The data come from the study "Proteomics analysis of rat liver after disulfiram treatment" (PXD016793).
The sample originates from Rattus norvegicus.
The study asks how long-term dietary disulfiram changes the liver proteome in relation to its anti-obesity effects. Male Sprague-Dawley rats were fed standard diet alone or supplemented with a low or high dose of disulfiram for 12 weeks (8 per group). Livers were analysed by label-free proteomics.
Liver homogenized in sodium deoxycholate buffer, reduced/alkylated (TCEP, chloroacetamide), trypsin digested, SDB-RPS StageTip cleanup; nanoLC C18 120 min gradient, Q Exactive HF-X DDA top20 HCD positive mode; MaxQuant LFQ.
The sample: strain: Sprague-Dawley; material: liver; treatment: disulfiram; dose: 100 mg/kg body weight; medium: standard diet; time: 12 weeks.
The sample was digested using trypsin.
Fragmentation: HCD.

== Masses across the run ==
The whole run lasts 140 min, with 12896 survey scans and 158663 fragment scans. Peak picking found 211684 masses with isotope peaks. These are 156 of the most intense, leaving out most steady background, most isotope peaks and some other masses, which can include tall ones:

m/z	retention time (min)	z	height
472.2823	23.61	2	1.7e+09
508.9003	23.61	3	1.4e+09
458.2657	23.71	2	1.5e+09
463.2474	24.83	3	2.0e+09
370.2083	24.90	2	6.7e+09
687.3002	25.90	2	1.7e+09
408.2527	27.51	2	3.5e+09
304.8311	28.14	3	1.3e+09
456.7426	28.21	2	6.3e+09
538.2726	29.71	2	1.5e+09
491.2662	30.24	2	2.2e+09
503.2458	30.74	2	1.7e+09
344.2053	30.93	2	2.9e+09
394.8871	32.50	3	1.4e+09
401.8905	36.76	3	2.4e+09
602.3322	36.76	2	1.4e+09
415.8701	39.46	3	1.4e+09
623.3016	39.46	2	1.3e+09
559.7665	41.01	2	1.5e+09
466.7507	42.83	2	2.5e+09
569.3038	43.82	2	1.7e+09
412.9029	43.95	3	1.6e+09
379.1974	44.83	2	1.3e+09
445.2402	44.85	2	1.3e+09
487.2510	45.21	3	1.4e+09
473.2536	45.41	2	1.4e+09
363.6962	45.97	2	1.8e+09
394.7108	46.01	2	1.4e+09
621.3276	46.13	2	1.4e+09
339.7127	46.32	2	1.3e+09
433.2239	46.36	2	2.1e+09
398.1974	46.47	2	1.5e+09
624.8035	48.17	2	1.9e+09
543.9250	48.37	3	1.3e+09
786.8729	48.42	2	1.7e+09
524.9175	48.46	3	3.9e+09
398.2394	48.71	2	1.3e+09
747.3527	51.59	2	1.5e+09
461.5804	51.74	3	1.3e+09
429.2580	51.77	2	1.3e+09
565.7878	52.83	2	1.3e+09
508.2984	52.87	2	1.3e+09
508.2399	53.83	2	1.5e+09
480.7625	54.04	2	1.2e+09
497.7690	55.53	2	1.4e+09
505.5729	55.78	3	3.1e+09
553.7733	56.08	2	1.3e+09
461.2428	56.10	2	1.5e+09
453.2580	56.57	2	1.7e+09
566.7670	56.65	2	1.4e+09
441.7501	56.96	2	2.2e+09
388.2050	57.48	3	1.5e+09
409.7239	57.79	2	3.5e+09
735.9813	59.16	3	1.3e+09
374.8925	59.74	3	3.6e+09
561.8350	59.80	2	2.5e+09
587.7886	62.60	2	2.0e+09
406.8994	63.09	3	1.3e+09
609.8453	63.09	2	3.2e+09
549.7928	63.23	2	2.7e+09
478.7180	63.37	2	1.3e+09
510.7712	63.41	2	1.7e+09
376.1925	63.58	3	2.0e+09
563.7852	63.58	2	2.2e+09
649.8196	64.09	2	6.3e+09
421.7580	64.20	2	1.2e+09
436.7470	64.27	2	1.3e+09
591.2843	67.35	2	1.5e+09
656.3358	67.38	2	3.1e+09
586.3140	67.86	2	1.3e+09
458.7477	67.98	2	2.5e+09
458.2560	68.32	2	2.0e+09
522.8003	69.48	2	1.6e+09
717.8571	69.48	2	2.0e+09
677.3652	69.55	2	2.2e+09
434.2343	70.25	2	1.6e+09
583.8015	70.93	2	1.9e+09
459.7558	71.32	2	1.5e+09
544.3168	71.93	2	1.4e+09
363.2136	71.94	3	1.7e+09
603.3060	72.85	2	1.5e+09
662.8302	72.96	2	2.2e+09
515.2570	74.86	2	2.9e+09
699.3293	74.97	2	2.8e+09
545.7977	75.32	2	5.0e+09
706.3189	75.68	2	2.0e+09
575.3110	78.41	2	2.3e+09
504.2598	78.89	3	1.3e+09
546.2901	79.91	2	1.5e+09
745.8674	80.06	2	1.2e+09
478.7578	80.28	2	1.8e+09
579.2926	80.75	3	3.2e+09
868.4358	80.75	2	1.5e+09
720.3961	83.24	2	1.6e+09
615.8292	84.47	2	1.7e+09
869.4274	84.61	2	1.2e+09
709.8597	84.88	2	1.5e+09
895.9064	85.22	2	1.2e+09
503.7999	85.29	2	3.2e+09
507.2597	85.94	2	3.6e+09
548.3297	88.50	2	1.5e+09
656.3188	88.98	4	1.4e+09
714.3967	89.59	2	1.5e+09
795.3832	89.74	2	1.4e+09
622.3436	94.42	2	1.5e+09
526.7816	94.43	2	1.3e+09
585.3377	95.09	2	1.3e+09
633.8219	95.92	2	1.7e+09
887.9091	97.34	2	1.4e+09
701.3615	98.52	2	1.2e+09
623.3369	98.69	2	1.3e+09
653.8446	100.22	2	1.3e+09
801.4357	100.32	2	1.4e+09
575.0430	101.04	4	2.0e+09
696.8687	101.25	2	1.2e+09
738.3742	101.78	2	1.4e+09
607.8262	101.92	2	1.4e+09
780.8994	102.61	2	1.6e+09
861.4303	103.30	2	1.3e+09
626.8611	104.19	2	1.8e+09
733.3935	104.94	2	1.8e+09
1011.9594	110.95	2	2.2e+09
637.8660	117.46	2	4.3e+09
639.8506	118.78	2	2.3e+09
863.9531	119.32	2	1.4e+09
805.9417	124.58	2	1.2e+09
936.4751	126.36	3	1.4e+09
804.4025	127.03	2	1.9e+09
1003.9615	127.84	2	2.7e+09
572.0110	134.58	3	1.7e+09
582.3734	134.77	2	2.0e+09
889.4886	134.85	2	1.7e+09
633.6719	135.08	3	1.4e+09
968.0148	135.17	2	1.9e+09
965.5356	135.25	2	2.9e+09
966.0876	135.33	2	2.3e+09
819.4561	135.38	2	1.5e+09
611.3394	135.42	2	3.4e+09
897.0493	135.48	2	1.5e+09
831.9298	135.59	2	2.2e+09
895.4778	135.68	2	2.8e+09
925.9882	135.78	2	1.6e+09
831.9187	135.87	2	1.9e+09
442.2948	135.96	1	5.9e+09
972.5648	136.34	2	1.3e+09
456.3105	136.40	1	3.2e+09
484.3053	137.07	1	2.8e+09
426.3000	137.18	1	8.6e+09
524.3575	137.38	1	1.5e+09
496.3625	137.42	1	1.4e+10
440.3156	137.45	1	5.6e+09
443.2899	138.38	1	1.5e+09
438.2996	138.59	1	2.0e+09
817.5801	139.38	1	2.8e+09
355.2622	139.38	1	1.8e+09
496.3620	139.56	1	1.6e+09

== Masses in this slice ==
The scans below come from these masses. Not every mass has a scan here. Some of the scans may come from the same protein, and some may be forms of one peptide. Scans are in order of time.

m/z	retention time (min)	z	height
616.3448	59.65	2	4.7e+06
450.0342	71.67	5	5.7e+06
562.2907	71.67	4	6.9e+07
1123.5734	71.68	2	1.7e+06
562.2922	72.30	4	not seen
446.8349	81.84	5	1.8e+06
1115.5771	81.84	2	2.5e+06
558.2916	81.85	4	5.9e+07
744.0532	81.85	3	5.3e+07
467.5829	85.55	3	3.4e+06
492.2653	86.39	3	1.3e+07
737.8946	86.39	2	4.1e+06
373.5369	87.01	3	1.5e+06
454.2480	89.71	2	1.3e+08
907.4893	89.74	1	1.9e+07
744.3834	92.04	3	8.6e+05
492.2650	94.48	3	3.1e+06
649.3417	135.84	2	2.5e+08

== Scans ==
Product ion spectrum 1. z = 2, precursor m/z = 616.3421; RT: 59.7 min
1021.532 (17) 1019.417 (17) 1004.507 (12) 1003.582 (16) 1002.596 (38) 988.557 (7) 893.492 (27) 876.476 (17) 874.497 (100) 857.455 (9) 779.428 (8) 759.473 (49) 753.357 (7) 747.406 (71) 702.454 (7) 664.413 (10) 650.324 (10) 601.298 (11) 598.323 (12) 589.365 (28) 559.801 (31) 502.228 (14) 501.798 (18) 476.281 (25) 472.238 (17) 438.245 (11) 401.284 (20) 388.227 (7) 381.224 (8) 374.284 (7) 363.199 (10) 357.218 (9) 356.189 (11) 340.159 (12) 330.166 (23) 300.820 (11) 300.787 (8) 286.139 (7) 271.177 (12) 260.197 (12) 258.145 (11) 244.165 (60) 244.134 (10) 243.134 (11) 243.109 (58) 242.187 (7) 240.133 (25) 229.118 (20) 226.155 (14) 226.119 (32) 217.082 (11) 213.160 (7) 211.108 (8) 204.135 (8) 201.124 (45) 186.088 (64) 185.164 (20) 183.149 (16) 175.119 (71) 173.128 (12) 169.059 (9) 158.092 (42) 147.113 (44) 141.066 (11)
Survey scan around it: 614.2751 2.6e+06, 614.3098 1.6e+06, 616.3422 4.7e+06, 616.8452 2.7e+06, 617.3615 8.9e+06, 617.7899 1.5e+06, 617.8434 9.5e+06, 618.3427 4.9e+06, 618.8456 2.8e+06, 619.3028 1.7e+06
Candidate sequences:
1. IPQNDLLGHPK (outside chance)
2. LPQNDLLGHPK (outside chance)
3. LPQNDILGHPK (outside chance)
The I/L forms fit the peaks equally well.
From: UDP-glucuronosyltransferase 2B17 (Ugt2b17, P08542) (or a close relative)
Interpreted peaks (first sequence):
mz,ion
147.113,y1
183.149,a2
226.155,y2-H2O
244.165,y2
381.224,y3
438.245,y4
559.801,y10++
664.413,y6
1004.507,y9-NH3
1021.532,y9

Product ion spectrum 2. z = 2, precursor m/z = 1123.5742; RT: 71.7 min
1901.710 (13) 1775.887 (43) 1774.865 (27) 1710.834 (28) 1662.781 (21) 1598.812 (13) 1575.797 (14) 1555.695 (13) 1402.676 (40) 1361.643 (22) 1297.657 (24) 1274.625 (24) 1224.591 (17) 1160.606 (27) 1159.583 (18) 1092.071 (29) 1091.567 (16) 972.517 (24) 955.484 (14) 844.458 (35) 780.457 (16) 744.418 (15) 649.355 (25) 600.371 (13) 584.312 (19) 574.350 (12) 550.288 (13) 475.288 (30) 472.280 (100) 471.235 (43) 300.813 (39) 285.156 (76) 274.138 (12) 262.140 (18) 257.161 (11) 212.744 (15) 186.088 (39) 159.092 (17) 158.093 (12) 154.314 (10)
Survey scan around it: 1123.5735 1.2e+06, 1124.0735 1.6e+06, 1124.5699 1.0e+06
Candidate sequences:
1. NAVWLSTIHHDQPM(+15.99)KPLDK (secure)
From: UDP-glucuronosyltransferase 2B17 (Ugt2b17, P08542)
Interpreted peaks:
mz,ion
158.093,a2
159.092,W immonium
186.088,b2
257.161,a3
262.140,y2
285.156,b3
471.235,b4
472.280,y4
584.312,b5
600.371,y5
780.457,y7-CH4SO
844.458,y7
955.484,y8-NH3
972.517,y8
1091.567,precursor-CH4SO++
1092.071,precursor-CH4SO++ isotope
1159.583,b10
1160.606,y10-CH4SO
1224.591,y10
1274.625,b11
1297.657,y11-CH4SO
1361.643,y11
1402.676,b12
1575.797,y13
1774.865,b15
1775.887,y15

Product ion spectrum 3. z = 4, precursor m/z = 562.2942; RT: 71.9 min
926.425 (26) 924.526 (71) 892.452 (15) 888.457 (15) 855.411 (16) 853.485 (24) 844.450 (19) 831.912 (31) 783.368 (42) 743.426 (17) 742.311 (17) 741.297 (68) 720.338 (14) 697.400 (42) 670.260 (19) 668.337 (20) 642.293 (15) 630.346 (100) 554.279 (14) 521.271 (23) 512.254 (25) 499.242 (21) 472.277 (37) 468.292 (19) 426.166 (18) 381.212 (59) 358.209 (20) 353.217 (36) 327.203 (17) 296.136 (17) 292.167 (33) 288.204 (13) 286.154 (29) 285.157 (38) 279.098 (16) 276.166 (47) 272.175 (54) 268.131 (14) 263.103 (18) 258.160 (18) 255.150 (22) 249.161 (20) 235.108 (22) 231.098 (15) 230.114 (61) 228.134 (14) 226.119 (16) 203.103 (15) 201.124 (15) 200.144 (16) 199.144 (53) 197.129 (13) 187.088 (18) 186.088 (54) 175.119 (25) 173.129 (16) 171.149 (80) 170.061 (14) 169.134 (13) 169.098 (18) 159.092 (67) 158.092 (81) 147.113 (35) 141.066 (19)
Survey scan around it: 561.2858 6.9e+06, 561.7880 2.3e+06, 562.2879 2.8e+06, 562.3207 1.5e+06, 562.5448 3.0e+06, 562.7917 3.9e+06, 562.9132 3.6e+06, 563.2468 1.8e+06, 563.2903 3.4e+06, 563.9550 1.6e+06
Same neutral mass as scan 2, in a different charge state and at about the same time. Shared peaks include that scan's b2, b3, y4 and y7.
Candidate sequences:
1. NAVWLSTIHHDQPM(+15.99)KPLDK (probable)
From: UDP-glucuronosyltransferase 2B17 (Ugt2b17, P08542)
Interpreted peaks:
mz,ion
147.113,y1
158.092,a2
159.092,W immonium
186.088,b2
268.131,b3-NH3
285.157,b3
472.277,y4
831.912,y14++
844.450,y7
888.457,y15++

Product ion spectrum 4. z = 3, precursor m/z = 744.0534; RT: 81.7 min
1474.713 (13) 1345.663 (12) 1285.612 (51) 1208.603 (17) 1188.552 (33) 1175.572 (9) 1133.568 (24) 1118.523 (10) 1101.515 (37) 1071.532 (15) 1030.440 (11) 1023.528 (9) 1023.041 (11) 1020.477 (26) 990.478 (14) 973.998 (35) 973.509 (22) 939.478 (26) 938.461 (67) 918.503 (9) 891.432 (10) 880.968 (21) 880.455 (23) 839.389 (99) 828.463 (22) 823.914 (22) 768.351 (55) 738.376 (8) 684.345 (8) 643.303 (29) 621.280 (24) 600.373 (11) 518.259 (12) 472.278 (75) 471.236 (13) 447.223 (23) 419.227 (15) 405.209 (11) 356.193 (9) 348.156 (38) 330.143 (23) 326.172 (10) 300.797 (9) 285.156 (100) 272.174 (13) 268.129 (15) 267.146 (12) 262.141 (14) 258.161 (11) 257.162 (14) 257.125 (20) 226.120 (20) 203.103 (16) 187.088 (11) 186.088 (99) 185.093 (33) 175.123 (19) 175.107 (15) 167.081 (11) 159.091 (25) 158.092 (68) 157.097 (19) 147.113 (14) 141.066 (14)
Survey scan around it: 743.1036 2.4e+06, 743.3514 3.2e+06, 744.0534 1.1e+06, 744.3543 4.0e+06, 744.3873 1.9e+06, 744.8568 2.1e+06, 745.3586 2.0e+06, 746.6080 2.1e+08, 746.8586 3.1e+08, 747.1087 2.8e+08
Relative to scan 2, this peptide measures about 16.00 Da lighter. Recurring here: that scan's b2, b3, b4, y2, y4 and y5. Shifted by that mass: that scan's y7 to 828.463, y10 to 1208.603, y11 to 1345.663.
Candidate sequences:
1. NAVWLSTIHHDQPMKPLDK (secure)
From: UDP-glucuronosyltransferase 2B17 (Ugt2b17, P08542)
Interpreted peaks:
mz,ion
147.113,y1
158.092,a2
159.091,W immonium
186.088,b2
257.162,a3
262.141,y2
267.146,b3-H2O
268.129,b3-NH3
285.156,b3
326.172,PLD internal
471.236,b4
472.278,y4
600.373,y5
738.376,precursor-NH3+++
823.914,y14++
828.463,y7
880.455,y15++
973.509,y16++
1023.041,y17++
1071.532,y9
1208.603,y10
1345.663,y11

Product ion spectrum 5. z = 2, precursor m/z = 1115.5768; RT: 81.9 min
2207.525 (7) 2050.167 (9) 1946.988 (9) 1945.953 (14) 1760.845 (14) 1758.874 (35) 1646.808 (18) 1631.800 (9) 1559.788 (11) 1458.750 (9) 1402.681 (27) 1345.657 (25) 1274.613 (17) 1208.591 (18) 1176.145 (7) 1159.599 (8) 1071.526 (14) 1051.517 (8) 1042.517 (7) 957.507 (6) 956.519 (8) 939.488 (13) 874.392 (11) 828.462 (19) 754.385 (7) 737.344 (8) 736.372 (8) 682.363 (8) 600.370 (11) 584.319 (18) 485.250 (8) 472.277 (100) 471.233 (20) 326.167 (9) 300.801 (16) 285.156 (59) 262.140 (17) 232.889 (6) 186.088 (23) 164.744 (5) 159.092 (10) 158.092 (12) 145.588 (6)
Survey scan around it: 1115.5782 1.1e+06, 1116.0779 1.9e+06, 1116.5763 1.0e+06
Same neutral mass as scan 4, at another charge and at about the same time. Recurring here: that scan's b3, b4, y2, y4, y5, y7, y10 and y11.
Candidate sequences:
1. NAVWLSTIHHDQPMKPLDK (secure)
From: UDP-glucuronosyltransferase 2B17 (Ugt2b17, P08542)
Interpreted peaks:
mz,ion
158.092,a2
159.092,W immonium
186.088,b2
262.140,y2
285.156,b3
471.233,b4
472.277,y4
485.250,QPMK internal
584.319,b5
600.370,y5
754.385,b7-H2O
828.462,y7
939.488,y8-NH3
956.519,y8
1042.517,b18++
1159.599,b10
1208.591,y10
1274.613,b11
1345.657,y11
1402.681,b12
1458.750,y12
1559.788,y13
1646.808,y14
1758.874,b15

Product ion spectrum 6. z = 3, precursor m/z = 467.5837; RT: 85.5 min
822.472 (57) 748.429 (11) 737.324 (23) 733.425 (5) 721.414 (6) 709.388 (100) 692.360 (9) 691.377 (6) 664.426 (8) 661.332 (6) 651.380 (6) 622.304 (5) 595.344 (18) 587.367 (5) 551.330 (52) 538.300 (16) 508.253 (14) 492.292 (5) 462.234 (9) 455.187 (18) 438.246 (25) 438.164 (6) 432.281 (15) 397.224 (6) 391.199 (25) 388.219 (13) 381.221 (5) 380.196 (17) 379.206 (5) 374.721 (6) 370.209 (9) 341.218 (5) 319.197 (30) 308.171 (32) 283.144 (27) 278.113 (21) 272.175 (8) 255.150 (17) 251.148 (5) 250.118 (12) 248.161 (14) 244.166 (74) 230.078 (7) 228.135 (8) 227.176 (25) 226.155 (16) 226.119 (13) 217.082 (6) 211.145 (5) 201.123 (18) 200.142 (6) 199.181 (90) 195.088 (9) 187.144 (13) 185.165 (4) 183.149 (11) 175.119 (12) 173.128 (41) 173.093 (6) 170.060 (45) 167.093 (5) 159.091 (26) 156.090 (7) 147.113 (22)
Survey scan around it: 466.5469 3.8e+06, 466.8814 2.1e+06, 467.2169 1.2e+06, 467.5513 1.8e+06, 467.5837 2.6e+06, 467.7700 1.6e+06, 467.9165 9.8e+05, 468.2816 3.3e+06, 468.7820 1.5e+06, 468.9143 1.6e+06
Candidate sequences:
1. WIPQN(-17.03)DLLGHPK (outside chance)
2. WIPQ(-17.03)NDLLGHPK (outside chance)
3. WLPQ(-17.03)NDLLGHPK (outside chance)
4. WLPQ(-17.03)NDILGHPK (outside chance)
From: UDP-glucuronosyltransferase 2B17 (Ugt2b17, P08542) (or a close relative), if the peptide is right
Interpreted peaks (first sequence):
mz,ion
147.113,y1
159.091,W immonium
226.155,y2-H2O
244.166,y2
272.175,a2
308.171,LGH internal
381.221,y3
397.224,b3
438.164,PQN(-17.03)D internal
438.246,y4
508.253,b4-NH3
551.330,y5
622.304,b5
737.324,b6

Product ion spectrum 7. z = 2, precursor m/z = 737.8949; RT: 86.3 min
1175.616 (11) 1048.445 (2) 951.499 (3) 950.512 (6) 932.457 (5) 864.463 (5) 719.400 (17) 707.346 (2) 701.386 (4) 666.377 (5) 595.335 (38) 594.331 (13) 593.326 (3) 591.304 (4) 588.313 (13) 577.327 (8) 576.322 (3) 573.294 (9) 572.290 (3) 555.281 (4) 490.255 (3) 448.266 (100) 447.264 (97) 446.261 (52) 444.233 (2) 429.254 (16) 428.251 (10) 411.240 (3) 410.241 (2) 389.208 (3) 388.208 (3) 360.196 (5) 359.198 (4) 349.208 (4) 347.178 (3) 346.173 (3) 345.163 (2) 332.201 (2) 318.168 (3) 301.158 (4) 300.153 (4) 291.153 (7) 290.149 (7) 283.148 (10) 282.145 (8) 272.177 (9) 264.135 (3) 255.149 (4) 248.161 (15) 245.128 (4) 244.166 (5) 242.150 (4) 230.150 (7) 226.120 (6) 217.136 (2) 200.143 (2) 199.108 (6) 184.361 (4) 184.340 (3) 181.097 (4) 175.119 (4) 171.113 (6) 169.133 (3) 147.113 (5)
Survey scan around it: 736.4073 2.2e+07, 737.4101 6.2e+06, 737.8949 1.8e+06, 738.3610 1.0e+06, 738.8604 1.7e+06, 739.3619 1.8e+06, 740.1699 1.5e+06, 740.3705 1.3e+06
Candidate sequences:
1. WIPQNDLLGH(+57.02)PK (outside chance)
2. WLPQNDLLGH(+57.02)PK (outside chance)
3. WLPQNDILGH(+57.02)PK (outside chance)
The I/L forms fit the peaks equally well.
From: UDP-glucuronosyltransferase 2B17 (Ugt2b17, P08542) (or a close relative), if the peptide is right
Interpreted peaks (first sequence):
mz,ion
147.113,y1
244.166,y2
272.177,a2
588.313,y10++
950.512,y8
1175.616,y10

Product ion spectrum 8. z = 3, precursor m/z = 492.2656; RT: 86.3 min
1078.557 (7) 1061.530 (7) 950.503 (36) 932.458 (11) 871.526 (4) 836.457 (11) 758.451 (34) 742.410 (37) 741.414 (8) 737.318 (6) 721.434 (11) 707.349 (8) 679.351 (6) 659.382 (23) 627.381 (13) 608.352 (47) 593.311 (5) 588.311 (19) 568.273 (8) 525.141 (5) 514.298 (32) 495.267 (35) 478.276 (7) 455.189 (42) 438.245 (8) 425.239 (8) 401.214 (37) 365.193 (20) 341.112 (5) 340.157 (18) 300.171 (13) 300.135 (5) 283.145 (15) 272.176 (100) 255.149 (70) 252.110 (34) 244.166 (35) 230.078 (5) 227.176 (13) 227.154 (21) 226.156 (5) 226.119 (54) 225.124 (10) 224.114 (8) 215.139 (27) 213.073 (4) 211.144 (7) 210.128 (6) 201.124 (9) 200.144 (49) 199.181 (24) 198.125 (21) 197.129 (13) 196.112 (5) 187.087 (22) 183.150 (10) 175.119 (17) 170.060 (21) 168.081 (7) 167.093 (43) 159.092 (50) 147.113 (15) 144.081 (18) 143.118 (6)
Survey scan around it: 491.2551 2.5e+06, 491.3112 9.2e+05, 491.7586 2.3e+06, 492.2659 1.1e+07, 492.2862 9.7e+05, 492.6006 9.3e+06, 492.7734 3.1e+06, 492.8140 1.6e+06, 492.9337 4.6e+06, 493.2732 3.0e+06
Candidate sequences:
1. WIPQNDLLGH(+57.02)PK (outside chance)
2. WLPQNDLLGH(+57.02)PK (outside chance)
3. WLPQNDILGH(+57.02)PK (outside chance)
The I/L forms fit the peaks equally well.
From: UDP-glucuronosyltransferase 2B17 (Ugt2b17, P08542) (or a close relative)
Interpreted peaks (first sequence):
mz,ion
147.113,y1
159.092,W immonium
226.156,y2-H2O
244.166,y2
272.176,a2
300.171,b2
365.193,LGH(+57.02) internal
438.245,y3
455.189,PQND internal
478.276,LLGH(+57.02) internal
495.267,y4
568.273,PQNDL internal
588.311,y10++
608.352,y5
721.434,y6
737.318,b6-NH3
836.457,y7
950.503,y8
1061.530,y9-NH3
1078.557,y9

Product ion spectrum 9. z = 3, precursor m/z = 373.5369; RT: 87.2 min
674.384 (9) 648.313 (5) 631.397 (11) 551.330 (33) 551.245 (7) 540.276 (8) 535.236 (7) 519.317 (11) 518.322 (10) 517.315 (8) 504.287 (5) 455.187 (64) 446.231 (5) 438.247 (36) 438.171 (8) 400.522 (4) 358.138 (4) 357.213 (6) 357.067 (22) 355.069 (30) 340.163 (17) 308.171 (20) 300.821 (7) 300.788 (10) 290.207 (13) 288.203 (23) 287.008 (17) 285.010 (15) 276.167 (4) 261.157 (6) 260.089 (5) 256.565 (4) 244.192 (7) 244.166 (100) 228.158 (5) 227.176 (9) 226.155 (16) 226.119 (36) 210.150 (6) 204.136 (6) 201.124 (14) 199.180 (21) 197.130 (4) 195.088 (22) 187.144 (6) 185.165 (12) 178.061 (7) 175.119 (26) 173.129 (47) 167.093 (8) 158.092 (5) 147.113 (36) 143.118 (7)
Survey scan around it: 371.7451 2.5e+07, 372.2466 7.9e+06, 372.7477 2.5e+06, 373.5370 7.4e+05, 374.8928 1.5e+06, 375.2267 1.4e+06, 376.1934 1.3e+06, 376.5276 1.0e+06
Candidate sequences:
1. PQNDLLGHPK (uncertain)
2. PQNDILGHPK (uncertain)
The I/L forms fit the peaks equally well.
From: UDP-glucuronosyltransferase 2B17 (Ugt2b17, P08542) (or a close relative)
Interpreted peaks (first sequence):
mz,ion
147.113,y1
226.119,b2
226.155,y2-H2O
244.166,y2
276.167,y5++
308.171,LGH internal
340.163,b3
358.138,QND internal
438.247,y4
455.187,b4
551.245,b5-NH3
551.330,y5

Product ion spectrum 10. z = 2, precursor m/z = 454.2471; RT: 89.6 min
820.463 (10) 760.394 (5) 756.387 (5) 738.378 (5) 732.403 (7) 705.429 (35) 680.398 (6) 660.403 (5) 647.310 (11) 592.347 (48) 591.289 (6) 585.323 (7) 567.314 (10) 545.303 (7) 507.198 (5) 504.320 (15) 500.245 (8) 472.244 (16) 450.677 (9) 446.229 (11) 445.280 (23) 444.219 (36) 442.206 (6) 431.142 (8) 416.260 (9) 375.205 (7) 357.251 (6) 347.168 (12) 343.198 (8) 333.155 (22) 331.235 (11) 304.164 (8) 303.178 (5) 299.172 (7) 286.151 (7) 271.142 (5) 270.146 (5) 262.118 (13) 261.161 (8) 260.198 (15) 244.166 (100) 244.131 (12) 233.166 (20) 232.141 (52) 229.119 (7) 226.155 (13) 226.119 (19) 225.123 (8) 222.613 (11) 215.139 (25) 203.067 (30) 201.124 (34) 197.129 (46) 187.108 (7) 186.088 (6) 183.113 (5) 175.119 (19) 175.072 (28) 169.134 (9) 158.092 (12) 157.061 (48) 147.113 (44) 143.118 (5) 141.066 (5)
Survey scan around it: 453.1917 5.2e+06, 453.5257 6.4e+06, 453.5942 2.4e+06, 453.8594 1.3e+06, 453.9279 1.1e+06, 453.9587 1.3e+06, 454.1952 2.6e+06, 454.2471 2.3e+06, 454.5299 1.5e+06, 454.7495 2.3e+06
Candidate sequences:
1. SDLFNALK (secure)
From: UDP-glucuronosyltransferase 2B17 (Ugt2b17, P08542) (or a close relative)
Interpreted peaks:
mz,ion
147.113,y1
175.072,a2
203.067,b2
260.198,y2
299.172,NAL internal
331.235,y3
333.155,FNA internal
375.205,LFN internal
445.280,y4
592.347,y5
705.429,y6
820.463,y7
Probable second peptide in the scan: KDVEINGVFIPK [z=3] - b2 244.131, y2 244.166, b3 343.198, y3 357.251, b4 472.244, y4 504.320, b5 585.323, b7 756.387

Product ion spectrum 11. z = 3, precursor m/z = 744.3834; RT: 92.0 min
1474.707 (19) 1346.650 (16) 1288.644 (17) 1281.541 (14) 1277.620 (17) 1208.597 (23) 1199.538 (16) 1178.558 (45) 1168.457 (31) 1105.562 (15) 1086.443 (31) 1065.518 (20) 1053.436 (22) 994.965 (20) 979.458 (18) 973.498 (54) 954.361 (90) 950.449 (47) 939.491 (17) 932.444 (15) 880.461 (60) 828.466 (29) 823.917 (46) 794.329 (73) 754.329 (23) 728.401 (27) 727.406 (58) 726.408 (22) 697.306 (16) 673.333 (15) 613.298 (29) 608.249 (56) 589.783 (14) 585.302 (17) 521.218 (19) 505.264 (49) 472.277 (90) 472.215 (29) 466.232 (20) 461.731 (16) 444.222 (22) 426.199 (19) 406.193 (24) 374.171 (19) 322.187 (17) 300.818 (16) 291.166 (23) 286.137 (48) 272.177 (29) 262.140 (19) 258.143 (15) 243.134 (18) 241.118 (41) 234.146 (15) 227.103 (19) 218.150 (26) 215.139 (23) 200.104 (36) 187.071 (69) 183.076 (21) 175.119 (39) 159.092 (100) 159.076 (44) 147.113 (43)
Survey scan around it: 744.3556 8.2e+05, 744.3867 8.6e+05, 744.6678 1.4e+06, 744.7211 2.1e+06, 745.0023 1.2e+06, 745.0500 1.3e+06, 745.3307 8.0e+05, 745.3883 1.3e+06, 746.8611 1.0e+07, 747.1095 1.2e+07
Relative to scan 5, this peptide measures about 0.99 Da heavier. Shared peaks include scan 5's y2, y4, y7 and y10. Shifted by that mass: scan 5's b2 to 187.071, b3 to 286.137, b4 to 472.215, b5 to 585.302.
Candidate sequences:
1. N(+0.98)AVWLSTIHHDQPMKPLDK (secure)
From: UDP-glucuronosyltransferase 2B17 (Ugt2b17, P08542)
Interpreted peaks:
mz,ion
147.113,y1
159.076,a2
159.092,W immonium
187.071,b2
258.143,a3
262.140,y2
286.137,b3
444.222,a4
472.215,b4
472.277,y4
585.302,b5
673.333,y11++
823.917,y14++
828.466,y7
880.461,y15++
939.491,y8-NH3
973.498,y16++
1208.597,y10

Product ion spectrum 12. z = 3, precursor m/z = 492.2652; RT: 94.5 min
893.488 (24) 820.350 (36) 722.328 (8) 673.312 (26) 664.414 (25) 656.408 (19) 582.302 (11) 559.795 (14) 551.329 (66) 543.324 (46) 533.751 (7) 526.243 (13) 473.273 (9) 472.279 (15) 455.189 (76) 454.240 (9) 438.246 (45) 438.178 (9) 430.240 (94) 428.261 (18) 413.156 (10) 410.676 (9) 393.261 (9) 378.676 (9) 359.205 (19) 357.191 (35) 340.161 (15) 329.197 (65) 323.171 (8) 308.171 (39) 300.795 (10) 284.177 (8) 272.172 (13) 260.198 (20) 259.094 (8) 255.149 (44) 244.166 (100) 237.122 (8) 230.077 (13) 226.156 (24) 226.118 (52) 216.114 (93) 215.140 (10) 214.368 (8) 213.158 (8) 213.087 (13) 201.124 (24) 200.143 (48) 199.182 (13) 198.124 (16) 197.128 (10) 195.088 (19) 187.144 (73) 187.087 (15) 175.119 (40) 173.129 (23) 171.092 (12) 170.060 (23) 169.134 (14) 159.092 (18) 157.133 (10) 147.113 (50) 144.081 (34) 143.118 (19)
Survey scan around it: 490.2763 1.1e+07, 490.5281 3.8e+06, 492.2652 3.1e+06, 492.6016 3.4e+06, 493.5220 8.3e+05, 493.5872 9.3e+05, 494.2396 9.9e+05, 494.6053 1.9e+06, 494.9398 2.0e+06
Candidate sequences:
1. (+57.02)-WIPQNDLLGHPK (outside chance)
2. (+57.02)-WLPQNDLLGHPK (outside chance)
3. (+57.02)-WLPQNDILGHPK (outside chance)
The I/L forms fit the peaks equally well.
From: UDP-glucuronosyltransferase 2B17 (Ugt2b17, P08542) (or a close relative), if the peptide is right
Interpreted peaks (first sequence):
mz,ion
147.113,y1
159.092,W immonium
216.114,a1
226.156,y2-H2O
244.166,y2
308.171,LGH internal
329.197,a2
340.161,PQN internal
357.191,b2
438.246,y4
454.240,b3
455.189,PQND internal
551.329,y5
559.795,y10++
582.302,b4
664.414,y6
893.488,y8

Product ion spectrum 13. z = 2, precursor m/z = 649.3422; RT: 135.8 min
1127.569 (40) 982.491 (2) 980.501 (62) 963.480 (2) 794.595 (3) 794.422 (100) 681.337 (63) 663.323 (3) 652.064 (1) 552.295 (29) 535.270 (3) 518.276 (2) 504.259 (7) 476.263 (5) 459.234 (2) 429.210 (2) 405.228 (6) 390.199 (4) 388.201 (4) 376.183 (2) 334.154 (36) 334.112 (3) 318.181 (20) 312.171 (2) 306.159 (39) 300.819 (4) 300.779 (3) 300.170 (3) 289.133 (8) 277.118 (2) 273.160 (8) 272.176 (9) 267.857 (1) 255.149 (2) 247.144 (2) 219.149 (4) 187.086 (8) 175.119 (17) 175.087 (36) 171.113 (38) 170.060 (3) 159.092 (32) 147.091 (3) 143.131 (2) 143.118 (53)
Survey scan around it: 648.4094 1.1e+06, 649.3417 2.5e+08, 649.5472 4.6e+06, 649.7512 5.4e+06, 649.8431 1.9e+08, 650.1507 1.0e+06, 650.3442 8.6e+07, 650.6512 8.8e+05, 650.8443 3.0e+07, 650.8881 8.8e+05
Candidate sequences:
1. AVFWIEFVMR (secure)
From: UDP-glucuronosyltransferase 2B17 (Ugt2b17, P08542) (or a close relative)
Interpreted peaks:
mz,ion
143.118,a2
159.092,W immonium
171.113,b2
175.119,y1
219.149,VF-CO internal
247.144,VF internal
277.118,EF internal
289.133,y2-NH3
300.170,b3-H2O
306.159,y2
318.181,b3
334.154,FW internal
388.201,y3-NH3
390.199,IEF internal
405.228,y3
429.210,WIE internal
476.263,a4
504.259,b4
535.270,y4-NH3
552.295,y4
663.323,y5-H2O
681.337,y5
794.422,y6
963.480,y7-NH3
980.501,y7
1127.569,y8

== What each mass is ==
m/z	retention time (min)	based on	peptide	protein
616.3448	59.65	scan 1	IPQNDLLGHPK (I or L uncertain)	Ugt2b17 (or a close relative)
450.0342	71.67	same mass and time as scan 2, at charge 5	NAVWLSTIHHDQPM(+15.99)KPLDK	Ugt2b17
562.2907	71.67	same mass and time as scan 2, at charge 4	NAVWLSTIHHDQPM(+15.99)KPLDK	Ugt2b17
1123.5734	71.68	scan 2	NAVWLSTIHHDQPM(+15.99)KPLDK	Ugt2b17
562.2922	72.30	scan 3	NAVWLSTIHHDQPM(+15.99)KPLDK	Ugt2b17
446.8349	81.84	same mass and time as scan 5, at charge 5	NAVWLSTIHHDQPMKPLDK	Ugt2b17
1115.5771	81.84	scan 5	NAVWLSTIHHDQPMKPLDK	Ugt2b17
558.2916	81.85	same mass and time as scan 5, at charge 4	NAVWLSTIHHDQPMKPLDK	Ugt2b17
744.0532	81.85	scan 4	NAVWLSTIHHDQPMKPLDK	Ugt2b17
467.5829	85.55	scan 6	WIPQN(-17.03)DLLGHPK (only a guess)	Ugt2b17 (or a close relative), if the peptide is right
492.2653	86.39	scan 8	WIPQNDLLGH(+57.02)PK (I or L uncertain)	Ugt2b17 (or a close relative)
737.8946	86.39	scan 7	WIPQNDLLGH(+57.02)PK (only a guess)	Ugt2b17 (or a close relative), if the peptide is right
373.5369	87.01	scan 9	PQNDLLGHPK (I or L uncertain)	Ugt2b17 (or a close relative)
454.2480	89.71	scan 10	SDLFNALK	Ugt2b17 (or a close relative)
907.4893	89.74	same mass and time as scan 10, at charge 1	SDLFNALK	Ugt2b17 (or a close relative)
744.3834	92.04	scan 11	N(+0.98)AVWLSTIHHDQPMKPLDK	Ugt2b17
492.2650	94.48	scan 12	(+57.02)-WIPQNDLLGHPK (only a guess)	Ugt2b17 (or a close relative), if the peptide is right
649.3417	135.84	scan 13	AVFWIEFVMR	Ugt2b17 (or a close relative)

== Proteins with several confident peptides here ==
- Scans 1, 2, 3, 4, 5, 8, 9, 10, 11 and 13: 6 peptides of UDP-glucuronosyltransferase 2B17 (Ugt2b17, P08542). These scans cover residues 357-368, 424-431 and 442-470 of its 530 residues. 5 of the peptides could also come from a close relative. Scans 6, 7 and 12 may belong here too.